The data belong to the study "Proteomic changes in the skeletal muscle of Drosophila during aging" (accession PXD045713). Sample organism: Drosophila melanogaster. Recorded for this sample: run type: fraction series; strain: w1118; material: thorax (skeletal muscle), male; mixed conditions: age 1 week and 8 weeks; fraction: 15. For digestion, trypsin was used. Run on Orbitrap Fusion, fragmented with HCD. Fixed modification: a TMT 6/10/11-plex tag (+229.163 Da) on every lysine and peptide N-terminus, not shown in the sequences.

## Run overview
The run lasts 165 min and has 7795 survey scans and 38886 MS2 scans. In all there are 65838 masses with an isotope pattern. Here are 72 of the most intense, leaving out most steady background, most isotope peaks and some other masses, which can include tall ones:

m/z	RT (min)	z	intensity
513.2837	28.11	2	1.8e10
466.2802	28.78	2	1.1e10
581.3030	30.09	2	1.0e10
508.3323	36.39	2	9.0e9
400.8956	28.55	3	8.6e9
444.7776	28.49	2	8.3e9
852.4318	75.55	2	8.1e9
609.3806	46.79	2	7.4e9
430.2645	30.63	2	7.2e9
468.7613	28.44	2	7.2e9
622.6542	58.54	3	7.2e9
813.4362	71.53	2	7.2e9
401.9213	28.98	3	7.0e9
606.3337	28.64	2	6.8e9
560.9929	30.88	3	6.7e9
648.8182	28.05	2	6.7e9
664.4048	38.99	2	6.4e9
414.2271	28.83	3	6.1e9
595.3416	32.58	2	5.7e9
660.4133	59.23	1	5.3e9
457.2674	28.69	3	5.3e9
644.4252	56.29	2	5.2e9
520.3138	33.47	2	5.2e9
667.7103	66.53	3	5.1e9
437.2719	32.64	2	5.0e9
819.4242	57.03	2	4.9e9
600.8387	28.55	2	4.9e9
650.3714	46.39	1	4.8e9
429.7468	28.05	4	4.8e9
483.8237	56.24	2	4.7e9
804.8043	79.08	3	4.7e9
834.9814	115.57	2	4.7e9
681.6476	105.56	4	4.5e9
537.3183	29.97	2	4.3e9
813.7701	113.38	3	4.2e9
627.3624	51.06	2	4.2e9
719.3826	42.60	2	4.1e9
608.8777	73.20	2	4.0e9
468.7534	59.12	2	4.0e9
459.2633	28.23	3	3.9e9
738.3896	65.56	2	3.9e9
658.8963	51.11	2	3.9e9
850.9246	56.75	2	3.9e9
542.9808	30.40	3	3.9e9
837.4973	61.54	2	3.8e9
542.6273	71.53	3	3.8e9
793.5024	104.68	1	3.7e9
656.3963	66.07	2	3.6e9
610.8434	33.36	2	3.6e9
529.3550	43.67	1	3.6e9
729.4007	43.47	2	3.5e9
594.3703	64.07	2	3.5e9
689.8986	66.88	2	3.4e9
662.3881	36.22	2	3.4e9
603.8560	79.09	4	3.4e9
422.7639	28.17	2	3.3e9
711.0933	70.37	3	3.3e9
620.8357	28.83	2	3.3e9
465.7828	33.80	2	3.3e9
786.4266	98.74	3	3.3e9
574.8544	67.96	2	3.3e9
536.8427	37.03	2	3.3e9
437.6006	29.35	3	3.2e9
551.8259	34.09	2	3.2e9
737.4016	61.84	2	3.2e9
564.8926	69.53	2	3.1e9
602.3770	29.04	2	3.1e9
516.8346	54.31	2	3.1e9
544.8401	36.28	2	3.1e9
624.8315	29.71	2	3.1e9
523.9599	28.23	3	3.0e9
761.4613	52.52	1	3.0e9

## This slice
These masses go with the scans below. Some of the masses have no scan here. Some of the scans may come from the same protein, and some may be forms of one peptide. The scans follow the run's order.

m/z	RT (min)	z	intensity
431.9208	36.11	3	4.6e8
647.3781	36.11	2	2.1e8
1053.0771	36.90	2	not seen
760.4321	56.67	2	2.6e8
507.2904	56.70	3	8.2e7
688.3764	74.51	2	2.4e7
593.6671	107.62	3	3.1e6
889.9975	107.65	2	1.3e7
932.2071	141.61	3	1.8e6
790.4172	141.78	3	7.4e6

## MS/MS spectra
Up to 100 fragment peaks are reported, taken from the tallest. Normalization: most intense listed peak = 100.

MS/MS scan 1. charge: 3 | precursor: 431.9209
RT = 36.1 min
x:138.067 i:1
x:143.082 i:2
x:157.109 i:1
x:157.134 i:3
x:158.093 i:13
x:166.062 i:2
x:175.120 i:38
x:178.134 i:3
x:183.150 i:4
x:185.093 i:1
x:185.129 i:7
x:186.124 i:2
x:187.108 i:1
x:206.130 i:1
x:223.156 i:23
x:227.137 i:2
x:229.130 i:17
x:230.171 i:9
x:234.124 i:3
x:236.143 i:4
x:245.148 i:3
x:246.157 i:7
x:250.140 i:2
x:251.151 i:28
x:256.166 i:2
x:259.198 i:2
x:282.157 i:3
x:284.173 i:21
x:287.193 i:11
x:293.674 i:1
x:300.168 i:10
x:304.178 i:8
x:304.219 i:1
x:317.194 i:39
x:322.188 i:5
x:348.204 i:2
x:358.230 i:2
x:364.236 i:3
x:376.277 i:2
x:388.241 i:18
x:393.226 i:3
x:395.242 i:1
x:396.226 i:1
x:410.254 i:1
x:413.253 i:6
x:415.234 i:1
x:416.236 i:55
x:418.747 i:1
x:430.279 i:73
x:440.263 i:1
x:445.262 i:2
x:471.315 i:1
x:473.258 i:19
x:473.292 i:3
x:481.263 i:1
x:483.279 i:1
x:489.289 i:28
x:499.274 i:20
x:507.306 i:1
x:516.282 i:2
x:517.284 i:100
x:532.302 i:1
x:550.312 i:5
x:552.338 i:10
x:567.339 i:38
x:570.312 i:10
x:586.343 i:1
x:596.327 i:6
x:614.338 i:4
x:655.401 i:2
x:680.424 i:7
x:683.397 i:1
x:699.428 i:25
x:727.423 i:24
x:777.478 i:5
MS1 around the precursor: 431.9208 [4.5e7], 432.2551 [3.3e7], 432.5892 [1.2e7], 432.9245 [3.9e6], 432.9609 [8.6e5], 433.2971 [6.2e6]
Interpretation: GETPLHLAAR (99%)
Labelled peaks: 517.284 (b3); 430.279 (y4); 416.236 (b2); 317.194 (y3); 175.120 (y1); 567.339 (y5); 251.151 (int LH); 489.289 (b7(2+)); 699.428 (a5); 727.423 (b5); 223.156 (int LH-28); 284.173 (y5(2+)); 499.274 (b3-18); 388.241 (a2); 229.130 (y2-17); 158.093 (y1-17); 287.193 (b1); 300.168 (y3-17); 230.171 (tag ion); 185.129 (int LA); 680.424 (y6); 246.157 (y2); 413.253 (y4-17); 596.327 (b4-18); 777.478 (y7); 550.312 (y5-17); 322.188 (int HLA); 614.338 (b4); 393.226 (int HLAA); 157.134 (int LA-28); 364.236 (int LHL); 256.166 (int LAA); 143.082 (int AA); 259.198 (a1); 348.204 (int PLH); 586.343 (a4); 157.109 (y1-18)

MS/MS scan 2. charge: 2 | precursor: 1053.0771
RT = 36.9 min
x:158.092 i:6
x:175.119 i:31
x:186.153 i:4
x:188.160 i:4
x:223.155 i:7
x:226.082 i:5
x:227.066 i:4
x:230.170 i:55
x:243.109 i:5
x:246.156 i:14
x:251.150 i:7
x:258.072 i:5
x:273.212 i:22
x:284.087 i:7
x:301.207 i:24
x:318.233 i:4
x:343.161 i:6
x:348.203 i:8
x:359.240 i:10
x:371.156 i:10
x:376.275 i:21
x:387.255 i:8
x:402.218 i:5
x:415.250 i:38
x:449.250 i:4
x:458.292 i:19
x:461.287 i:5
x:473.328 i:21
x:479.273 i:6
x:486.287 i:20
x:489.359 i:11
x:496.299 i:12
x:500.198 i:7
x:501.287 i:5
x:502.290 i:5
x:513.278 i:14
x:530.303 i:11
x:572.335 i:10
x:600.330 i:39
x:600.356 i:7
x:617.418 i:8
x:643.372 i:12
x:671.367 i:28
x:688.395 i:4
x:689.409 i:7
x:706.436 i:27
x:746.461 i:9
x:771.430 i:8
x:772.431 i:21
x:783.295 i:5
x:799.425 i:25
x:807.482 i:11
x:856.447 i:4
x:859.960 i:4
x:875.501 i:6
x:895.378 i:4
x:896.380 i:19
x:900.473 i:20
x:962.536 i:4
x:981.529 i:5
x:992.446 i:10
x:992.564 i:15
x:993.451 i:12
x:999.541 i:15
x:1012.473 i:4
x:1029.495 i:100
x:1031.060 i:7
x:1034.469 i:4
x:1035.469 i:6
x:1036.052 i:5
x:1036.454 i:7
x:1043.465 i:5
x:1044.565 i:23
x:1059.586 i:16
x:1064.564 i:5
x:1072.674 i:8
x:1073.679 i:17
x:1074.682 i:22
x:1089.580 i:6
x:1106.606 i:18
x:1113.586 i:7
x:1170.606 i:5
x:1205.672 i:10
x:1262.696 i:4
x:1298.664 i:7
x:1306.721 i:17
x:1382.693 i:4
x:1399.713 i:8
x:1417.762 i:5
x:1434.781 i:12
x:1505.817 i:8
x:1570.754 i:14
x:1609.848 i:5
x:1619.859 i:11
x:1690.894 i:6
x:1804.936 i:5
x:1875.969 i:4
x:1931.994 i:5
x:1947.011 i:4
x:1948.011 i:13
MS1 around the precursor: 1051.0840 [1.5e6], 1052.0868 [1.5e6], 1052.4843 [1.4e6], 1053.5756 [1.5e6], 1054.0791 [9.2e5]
Interpretation: ANANAQTVNGQTPLHIAR (99%)
Labelled peaks: 230.170 (tag ion); 600.330 (b4); 415.250 (b2); 175.119 (y1); 671.367 (b5); 706.436 (y6); 799.425 (b6); 301.207 (b1); 1044.565 (prec-17(2+)); 273.212 (a1); 900.473 (b7); 486.287 (b3); 458.292 (a3); 1106.606 (y10); 1306.721 (y12); 992.564 (y9); 999.541 (b8); 246.156 (y2); 496.299 (y4); 643.372 (a5); 1434.781 (y13); 1619.859 (y15); 807.482 (y7); 1205.672 (y11); 572.335 (a4); 359.240 (y3); 1505.817 (y14); 348.203 (int PLH); 1399.713 (b12); 771.430 (a6); 387.255 (a2); 1298.664 (b11); 1113.586 (b9); 251.150 (int LH); 689.409 (y6-17); 223.155 (int LH-28); 1089.580 (y10-17); 479.273 (y4-17); 158.092 (y1-17); 1690.894 (y16); 981.529 (b8-18); 1804.936 (y17); 1170.606 (b10); 461.287 (int PLHI); 1417.762 (y13-17); 1609.848 (b14); 1382.693 (b12-17); 449.250 (int TPLH)

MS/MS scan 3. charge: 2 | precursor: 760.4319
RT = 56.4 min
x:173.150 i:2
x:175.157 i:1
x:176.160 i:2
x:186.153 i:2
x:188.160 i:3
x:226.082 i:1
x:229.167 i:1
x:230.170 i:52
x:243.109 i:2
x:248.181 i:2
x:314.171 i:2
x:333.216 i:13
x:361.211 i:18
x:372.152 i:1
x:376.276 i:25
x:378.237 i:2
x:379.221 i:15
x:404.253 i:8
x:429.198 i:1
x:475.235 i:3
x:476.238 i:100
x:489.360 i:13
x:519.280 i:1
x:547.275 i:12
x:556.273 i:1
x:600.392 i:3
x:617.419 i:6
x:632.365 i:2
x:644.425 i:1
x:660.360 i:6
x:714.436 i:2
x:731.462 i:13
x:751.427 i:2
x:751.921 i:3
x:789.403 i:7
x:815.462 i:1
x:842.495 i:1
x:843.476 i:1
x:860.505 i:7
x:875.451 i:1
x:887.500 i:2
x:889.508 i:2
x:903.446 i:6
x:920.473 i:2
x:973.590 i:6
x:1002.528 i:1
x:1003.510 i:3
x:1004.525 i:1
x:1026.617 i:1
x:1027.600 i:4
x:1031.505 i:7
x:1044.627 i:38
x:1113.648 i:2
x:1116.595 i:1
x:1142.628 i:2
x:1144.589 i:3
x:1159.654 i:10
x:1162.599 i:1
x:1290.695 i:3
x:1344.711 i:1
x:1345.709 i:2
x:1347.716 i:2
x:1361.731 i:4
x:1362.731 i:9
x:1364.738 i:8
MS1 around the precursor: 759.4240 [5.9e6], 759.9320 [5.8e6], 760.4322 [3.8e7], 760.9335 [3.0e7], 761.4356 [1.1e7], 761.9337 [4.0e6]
Interpretation: MDALENQLK (99%)
Labelled peaks: 476.238 (b2); 230.170 (tag ion); 1044.627 (y7); 376.276 (y1); 361.211 (b1); 489.360 (y2); 333.216 (a1); 731.462 (y4); 547.275 (b3); 1159.654 (y8); 1031.505 (b7); 789.403 (b5); 860.505 (y5); 617.419 (y3); 660.360 (b4); 973.590 (y6); 903.446 (b6); 1027.600 (y7-17); 1003.510 (a7); 1144.589 (b8); 751.921 (prec-17(2+)); 600.392 (y3-17); 1142.628 (y8-17); 714.436 (y4-17); 632.365 (a4); 314.171 (int ALE); 243.109 (int NQ); 751.427 (prec-18(2+)); 842.495 (y5-18); 1116.595 (a8); 875.451 (a6); 519.280 (a3); 429.198 (int DALE); 1026.617 (y7-18); 843.476 (y5-17); 372.152 (int ENQ)

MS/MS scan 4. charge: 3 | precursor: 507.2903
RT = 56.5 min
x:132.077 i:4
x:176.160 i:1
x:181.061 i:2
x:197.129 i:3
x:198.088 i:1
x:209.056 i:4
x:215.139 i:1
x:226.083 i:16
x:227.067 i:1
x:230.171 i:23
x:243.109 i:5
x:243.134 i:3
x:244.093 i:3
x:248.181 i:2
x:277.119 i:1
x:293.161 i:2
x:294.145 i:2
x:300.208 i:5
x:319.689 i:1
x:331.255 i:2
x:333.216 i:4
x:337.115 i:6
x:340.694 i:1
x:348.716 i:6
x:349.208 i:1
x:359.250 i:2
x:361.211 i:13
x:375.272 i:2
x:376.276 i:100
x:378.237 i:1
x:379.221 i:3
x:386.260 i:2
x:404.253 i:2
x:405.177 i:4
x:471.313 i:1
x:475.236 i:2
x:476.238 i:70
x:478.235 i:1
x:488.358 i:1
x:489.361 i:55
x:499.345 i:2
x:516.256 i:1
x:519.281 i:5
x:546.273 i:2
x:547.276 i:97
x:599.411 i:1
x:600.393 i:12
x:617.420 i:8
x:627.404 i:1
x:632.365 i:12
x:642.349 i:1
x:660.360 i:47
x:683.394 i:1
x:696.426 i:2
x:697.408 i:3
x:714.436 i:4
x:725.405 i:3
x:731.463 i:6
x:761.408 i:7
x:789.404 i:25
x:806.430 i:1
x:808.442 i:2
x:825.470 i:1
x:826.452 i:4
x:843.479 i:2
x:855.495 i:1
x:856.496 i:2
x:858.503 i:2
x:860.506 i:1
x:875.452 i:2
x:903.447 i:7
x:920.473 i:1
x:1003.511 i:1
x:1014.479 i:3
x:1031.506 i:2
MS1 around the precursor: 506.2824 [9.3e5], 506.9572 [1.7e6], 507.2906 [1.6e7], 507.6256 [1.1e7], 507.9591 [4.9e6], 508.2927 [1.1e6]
Same neutral mass as scan 3, in a different charge state and at about the same time. The peaks in common include that scan's b5, b6, b7, y1, y2, y3, y4 and y5.
Interpretation: MDALENQLK (99%)
Labelled peaks: 376.276 (y1); 547.276 (b3); 476.238 (b2); 489.361 (y2); 660.360 (b4); 789.404 (b5); 230.171 (tag ion); 226.083 (int EN-18); 361.211 (b1); 632.365 (a4); 600.393 (y3-17); 617.420 (y3); 761.408 (a5); 903.447 (b6); 731.463 (y4); 519.281 (a3); 243.109 (int NQ); 333.216 (a1); 714.436 (y4-17); 243.134 (int LE); 1014.479 (b7-17); 244.093 (int EN); 843.479 (y5-17); 359.250 (y1-17); 1031.506 (b7); 875.452 (a6); 215.139 (int LE-28); 1003.511 (a7); 599.411 (y3-18); 642.349 (b4-18); 860.506 (y5)

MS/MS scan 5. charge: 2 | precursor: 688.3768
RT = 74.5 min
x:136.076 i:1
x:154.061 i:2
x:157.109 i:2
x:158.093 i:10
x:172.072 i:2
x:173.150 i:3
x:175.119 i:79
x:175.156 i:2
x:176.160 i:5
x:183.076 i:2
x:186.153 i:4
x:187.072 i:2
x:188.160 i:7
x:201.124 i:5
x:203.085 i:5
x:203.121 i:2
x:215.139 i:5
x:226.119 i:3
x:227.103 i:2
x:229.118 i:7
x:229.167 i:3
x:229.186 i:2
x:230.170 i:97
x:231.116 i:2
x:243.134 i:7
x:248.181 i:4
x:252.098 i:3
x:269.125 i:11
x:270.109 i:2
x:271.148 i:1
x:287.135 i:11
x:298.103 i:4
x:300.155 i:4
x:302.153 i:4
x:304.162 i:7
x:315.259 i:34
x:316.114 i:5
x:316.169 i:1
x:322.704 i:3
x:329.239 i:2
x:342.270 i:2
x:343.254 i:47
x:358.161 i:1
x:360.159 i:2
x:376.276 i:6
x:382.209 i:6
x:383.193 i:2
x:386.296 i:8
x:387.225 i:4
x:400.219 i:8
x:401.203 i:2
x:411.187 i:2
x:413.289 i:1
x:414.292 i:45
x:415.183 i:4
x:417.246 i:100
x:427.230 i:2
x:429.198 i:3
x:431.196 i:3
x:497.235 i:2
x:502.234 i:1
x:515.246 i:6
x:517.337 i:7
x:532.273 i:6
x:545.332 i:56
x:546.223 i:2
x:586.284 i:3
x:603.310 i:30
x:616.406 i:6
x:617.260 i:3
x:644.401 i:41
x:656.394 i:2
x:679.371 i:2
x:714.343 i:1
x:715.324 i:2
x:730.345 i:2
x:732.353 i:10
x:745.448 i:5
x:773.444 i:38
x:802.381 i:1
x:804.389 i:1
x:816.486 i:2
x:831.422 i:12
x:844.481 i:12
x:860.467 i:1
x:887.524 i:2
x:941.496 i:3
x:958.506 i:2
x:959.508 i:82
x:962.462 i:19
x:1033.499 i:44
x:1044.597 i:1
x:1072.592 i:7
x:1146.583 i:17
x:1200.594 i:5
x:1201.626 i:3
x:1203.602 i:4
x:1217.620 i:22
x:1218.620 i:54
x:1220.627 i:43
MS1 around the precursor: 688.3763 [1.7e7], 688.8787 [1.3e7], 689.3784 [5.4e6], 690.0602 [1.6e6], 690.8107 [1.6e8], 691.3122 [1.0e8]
Interpretation: LAMVEADLER (99%)
Labelled peaks: 417.246 (y3); 230.170 (tag ion); 959.508 (b7); 175.119 (y1); 545.332 (b3); 343.254 (b1); 414.292 (b2); 1033.499 (y9); 644.401 (b4); 773.444 (b5); 315.259 (a1); 603.310 (y5); 962.462 (y8); 831.422 (y7); 844.481 (b6); 287.135 (y2-17); 732.353 (y6); 158.093 (y1-17); 386.296 (a2); 400.219 (y3-17); 229.118 (int VE); 304.162 (y2); 517.337 (a3); 1072.592 (b8); 243.134 (int LE); 532.273 (y4); 616.406 (a4); 515.246 (y4-17); 745.448 (a5); 215.139 (int LE-28); 316.114 (int EAD); 201.124 (int VE-28); 203.085 (int AM); 298.103 (int EAD-18); 415.183 (int VEAD); 302.153 (int AMV); 300.155 (int VEA); 431.196 (int AMVE); 1201.626 (b9); 586.284 (y5-17); 429.198 (int EADL); 941.496 (b7-18); 203.121 (int MV-28); 360.159 (int MVE); 679.371 (prec-18(2+)); 231.116 (int MV); 157.109 (y1-18); 187.072 (int AD); 715.324 (y6-17); 816.486 (a6); 1044.597 (a8); 358.161 (int DLE); 714.343 (y6-18)

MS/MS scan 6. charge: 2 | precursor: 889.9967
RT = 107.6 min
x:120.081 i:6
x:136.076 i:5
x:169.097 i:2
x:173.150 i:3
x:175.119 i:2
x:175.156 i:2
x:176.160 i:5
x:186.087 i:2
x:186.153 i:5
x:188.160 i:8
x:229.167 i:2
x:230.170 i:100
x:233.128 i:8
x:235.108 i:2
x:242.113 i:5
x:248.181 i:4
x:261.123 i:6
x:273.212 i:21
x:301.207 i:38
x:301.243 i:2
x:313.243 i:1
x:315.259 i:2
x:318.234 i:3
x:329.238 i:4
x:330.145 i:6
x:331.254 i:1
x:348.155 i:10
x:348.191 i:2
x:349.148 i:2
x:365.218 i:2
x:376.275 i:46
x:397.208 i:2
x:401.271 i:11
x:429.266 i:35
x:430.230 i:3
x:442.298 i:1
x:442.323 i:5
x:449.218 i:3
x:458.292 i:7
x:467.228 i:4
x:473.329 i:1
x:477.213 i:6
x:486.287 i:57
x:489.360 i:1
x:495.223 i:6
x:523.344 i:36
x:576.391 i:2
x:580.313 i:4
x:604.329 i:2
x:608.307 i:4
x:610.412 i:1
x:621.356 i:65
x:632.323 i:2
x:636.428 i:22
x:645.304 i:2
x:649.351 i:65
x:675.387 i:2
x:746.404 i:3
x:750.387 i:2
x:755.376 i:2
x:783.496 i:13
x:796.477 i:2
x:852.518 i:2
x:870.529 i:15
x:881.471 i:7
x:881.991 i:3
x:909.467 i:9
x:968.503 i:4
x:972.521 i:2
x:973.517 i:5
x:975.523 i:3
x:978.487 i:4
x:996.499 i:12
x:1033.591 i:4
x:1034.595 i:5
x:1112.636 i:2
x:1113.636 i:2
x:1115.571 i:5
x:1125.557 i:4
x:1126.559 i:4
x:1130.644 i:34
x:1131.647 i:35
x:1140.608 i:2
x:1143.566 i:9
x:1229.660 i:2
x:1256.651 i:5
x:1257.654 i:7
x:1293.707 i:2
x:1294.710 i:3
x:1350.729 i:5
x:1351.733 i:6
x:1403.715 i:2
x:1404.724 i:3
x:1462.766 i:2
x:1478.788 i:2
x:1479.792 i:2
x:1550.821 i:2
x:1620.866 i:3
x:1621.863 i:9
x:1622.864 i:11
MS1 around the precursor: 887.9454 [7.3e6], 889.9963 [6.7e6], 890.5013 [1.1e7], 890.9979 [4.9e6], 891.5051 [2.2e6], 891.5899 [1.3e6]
Interpretation: AQGYPYSFLFK (99%)
Labelled peaks: 230.170 (tag ion); 621.356 (a4); 649.351 (b4); 486.287 (b3); 376.275 (y1); 301.207 (b1); 523.344 (y2); 429.266 (b2); 1131.647 (y7 13C); 1130.644 (y7); 636.428 (y3); 273.212 (a1); 870.529 (y5); 783.496 (y4); 996.499 (b7); 401.271 (a2); 348.155 (int PYS); 1143.566 (b8); 909.467 (b6); 233.128 (int YP-28); 458.292 (a3); 1257.654 (b9 13C); 881.471 (a6); 261.123 (int YP); 330.145 (int PYS-18); 495.223 (int PYSF); 120.081 (imm F); 1351.733 (y9 13C); 1350.729 (y9); 1115.571 (a8); 136.076 (imm Y); 1034.595 (y6 13C); 1256.651 (b9); 608.307 (int PYSFL); 1033.591 (y6); 968.503 (a7); 1126.559 (b8-18 13C); 978.487 (b7-18); 1125.557 (b8-18); 746.404 (b5); 1294.710 (y8 13C); 348.191 (int SFL); 1479.792 (y10 13C); 1293.707 (y8); 755.376 (int PYSFLF); 349.148 (int QGY); 1113.636 (y7-18 13C); 1112.636 (y7-18); 632.323 (b4-17); 186.087 (int QG); 235.108 (int SF); 1478.788 (y10); 1403.715 (b10); 852.518 (y5-18)

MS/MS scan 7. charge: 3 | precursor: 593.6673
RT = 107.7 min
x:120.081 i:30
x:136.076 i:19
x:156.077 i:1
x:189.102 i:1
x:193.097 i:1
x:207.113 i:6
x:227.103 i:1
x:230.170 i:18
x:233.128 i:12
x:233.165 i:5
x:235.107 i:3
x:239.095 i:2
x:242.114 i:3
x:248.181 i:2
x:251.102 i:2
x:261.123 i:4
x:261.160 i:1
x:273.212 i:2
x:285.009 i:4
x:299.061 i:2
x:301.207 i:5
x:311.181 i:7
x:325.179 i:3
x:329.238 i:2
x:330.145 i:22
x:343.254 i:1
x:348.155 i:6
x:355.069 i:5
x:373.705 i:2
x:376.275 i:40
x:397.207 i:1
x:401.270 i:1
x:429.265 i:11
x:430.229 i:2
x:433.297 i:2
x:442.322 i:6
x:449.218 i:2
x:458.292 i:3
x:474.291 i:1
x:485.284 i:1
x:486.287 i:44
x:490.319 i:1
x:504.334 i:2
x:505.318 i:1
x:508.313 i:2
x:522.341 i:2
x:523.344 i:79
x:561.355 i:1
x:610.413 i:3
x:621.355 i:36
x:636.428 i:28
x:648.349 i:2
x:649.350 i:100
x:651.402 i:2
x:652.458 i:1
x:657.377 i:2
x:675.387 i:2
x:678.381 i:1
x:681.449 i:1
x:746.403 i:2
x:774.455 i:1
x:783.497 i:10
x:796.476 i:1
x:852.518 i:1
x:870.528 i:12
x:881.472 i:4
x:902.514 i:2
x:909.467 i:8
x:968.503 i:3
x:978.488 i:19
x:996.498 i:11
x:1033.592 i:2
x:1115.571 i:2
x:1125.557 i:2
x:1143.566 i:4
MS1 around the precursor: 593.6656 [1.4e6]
The same neutral mass as scan 6, at another charge and at about the same time. Shared peaks include scan 6's b7, b8, y1, y2, y3, y4, y5 and y6.
Interpretation: AQGYPYSFLFK (99%)
Labelled peaks: 649.350 (b4); 523.344 (y2); 486.287 (b3); 376.275 (y1); 621.355 (a4); 120.081 (imm F); 636.428 (y3); 330.145 (int PYS-18); 136.076 (imm Y); 978.488 (b7-18); 230.170 (tag ion); 870.528 (y5); 233.128 (int YP-28); 996.498 (b7); 429.265 (b2); 783.497 (y4); 909.467 (b6); 207.113 (int SF-28); 348.155 (int PYS); 233.165 (int FL-28); 301.207 (b1); 261.123 (int YP); 881.472 (a6); 1143.566 (b8); 235.107 (int SF); 458.292 (a3); 968.503 (a7); 1115.571 (a8); 746.403 (b5); 1033.592 (y6); 273.212 (a1); 1125.557 (b8-18); 251.102 (int YS); 261.160 (int FL); 401.270 (a2); 852.518 (y5-18)

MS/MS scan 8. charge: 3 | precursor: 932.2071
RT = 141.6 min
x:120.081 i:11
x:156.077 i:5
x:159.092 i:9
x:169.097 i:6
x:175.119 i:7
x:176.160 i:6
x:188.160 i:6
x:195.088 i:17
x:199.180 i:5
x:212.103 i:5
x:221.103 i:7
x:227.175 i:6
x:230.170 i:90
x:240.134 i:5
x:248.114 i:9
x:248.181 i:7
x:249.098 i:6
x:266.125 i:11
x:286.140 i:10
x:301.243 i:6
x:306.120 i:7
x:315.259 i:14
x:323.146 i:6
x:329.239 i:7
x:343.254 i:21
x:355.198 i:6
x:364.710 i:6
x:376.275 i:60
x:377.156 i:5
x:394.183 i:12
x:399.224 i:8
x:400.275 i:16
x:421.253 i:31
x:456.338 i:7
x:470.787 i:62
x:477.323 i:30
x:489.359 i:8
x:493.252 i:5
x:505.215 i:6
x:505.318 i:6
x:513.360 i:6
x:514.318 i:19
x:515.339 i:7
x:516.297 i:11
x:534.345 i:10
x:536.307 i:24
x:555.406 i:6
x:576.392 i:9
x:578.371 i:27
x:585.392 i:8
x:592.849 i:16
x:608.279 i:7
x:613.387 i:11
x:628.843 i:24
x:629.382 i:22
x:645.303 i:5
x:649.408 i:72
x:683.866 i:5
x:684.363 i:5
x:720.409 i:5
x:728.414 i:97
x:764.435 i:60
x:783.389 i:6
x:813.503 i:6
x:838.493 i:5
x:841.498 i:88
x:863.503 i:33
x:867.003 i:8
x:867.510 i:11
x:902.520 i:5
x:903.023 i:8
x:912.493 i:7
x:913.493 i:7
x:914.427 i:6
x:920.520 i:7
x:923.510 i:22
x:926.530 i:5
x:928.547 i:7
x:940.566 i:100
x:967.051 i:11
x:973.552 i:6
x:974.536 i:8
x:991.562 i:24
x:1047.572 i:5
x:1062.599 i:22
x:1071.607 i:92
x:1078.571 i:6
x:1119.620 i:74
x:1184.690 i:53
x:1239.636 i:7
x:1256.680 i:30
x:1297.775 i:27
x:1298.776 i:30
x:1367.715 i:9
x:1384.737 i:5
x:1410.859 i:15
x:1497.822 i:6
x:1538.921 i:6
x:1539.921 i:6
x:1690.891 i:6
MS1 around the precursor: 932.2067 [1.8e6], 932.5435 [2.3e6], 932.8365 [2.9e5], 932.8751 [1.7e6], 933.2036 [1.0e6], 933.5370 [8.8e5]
Interpretation: LGNVDIVMLLLQHGAQVDATTK (90%)
Labelled peaks: 940.566 (b7); 728.414 (b5); 1071.607 (b8); 230.170 (tag ion); 841.498 (b6); 1119.620 (y9); 649.408 (y4); 376.275 (y1); 764.435 (y5); 1184.690 (b9); 863.503 (y6); 1298.776 (b10 13C); 1256.680 (y10); 477.323 (y2); 578.371 (y3); 1297.775 (b10); 628.843 (y10(2+)); 991.562 (y7); 1062.599 (y8); 343.254 (b1); 514.318 (b3); 195.088 (int HG); 400.275 (b2); 1410.859 (b11); 315.259 (a1); 394.183 (int QHGA); 613.387 (b4); 266.125 (int QH); 867.510 (b14(2+) 13C); 286.140 (int VDA); 1367.715 (y11-17); 585.392 (a4); 903.023 (b15(2+) 13C); 974.536 (y7-17); 867.003 (b14(2+)); 1539.921 (b12 13C); 227.175 (int LL); 813.503 (a6); 1538.921 (b12); 973.552 (y7-18); 1497.822 (y12); 323.146 (int QHG); 1384.737 (y11); 199.180 (int LL-28); 926.530 (prec-17(3+)); 684.363 (y11-17(2+)); 902.520 (b15(2+)); 838.493 (b13(2+)); 683.866 (y11-18(2+))

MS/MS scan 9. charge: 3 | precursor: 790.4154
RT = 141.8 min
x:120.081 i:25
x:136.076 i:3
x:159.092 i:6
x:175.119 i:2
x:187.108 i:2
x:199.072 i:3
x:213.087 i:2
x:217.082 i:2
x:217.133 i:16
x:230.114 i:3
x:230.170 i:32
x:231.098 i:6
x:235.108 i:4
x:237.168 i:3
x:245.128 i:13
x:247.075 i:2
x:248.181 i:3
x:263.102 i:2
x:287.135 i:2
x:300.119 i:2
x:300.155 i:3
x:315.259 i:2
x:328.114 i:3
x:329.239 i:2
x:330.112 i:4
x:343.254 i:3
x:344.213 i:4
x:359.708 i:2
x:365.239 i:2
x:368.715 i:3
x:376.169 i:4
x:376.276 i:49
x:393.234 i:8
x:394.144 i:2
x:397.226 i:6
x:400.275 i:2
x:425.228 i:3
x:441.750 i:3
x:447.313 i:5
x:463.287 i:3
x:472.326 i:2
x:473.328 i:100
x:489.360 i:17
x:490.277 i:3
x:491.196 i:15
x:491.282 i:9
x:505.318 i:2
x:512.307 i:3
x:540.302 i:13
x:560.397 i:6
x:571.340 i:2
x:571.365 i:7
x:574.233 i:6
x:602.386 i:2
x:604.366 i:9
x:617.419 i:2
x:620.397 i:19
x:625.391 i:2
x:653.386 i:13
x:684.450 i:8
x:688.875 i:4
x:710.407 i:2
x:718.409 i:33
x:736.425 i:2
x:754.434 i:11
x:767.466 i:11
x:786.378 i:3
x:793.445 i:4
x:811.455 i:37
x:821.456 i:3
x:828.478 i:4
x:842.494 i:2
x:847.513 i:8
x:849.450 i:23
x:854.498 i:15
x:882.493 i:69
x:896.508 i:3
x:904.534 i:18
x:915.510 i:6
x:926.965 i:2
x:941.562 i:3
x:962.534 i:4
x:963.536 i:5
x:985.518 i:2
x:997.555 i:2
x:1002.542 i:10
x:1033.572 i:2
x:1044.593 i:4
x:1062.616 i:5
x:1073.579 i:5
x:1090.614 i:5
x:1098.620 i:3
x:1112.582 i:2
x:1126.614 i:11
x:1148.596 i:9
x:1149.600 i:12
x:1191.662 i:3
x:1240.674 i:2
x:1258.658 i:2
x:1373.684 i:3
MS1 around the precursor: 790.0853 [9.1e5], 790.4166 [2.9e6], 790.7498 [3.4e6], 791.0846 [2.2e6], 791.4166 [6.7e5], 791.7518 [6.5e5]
Interpretation: YFLTGAPFMDTEFFPK (99%)
Labelled peaks: 473.328 (y2); 882.493 (b6); 376.276 (y1); 811.455 (b5); 230.170 (tag ion); 120.081 (imm F); 620.397 (y3); 217.133 (int PF-28); 491.196 (int PFMD); 854.498 (a6); 540.302 (b2); 245.128 (int PF); 653.386 (b3); 1126.614 (b8); 767.466 (y4); 754.434 (b4); 393.234 (b1); 231.098 (int TE); 793.445 (b5-18); 376.169 (int PFM); 199.072 (int DT-18); 237.168 (y2(2+)); 1098.620 (a8); 512.307 (a2); 230.114 (int TGA); 490.277 (y6-18(2+)); 136.076 (imm Y); 896.508 (y5); 217.082 (int DT); 625.391 (a3); 247.075 (int MD); 997.555 (y6); 365.239 (a1); 213.087 (int TE-18); 394.144 (int FMD); 602.386 (y3-18); 1112.582 (y7); 736.425 (b4-18)

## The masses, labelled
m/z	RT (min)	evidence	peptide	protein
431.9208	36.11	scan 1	GETPLHLAAR	Ank2
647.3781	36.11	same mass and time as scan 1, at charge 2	GETPLHLAAR	Ank2
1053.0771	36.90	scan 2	ANANAQTVNGQTPLHIAR	Ank2
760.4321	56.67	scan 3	MDALENQLK	Tm1
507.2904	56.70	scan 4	MDALENQLK	Tm1
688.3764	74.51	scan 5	LAMVEADLER	Tm1
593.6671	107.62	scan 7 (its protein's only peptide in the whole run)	AQGYPYSFLFK	Ostgamma (rests on one peptide)
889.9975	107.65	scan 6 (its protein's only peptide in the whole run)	AQGYPYSFLFK	Ostgamma (rests on one peptide)
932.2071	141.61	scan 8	LGNVDIVMLLLQHGAQVDATTK	Ank2
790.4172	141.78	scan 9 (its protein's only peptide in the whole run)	YFLTGAPFMDTEFFPK	Gli (rests on one peptide)

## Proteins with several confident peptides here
- Scans 1, 2 and 8: 3 peptides of Ankyrin 2, isoform U (Ank2, M9MRX4). These scans cover residues 436-445, 479-500 and 757-774 of its 13559 residues.
- Scans 3, 4 and 5: 2 peptides of Tropomyosin-1, isoforms 9A/A/B (Tm1, P06754). These scans cover residues 195-203 and 223-232 of its 339 residues.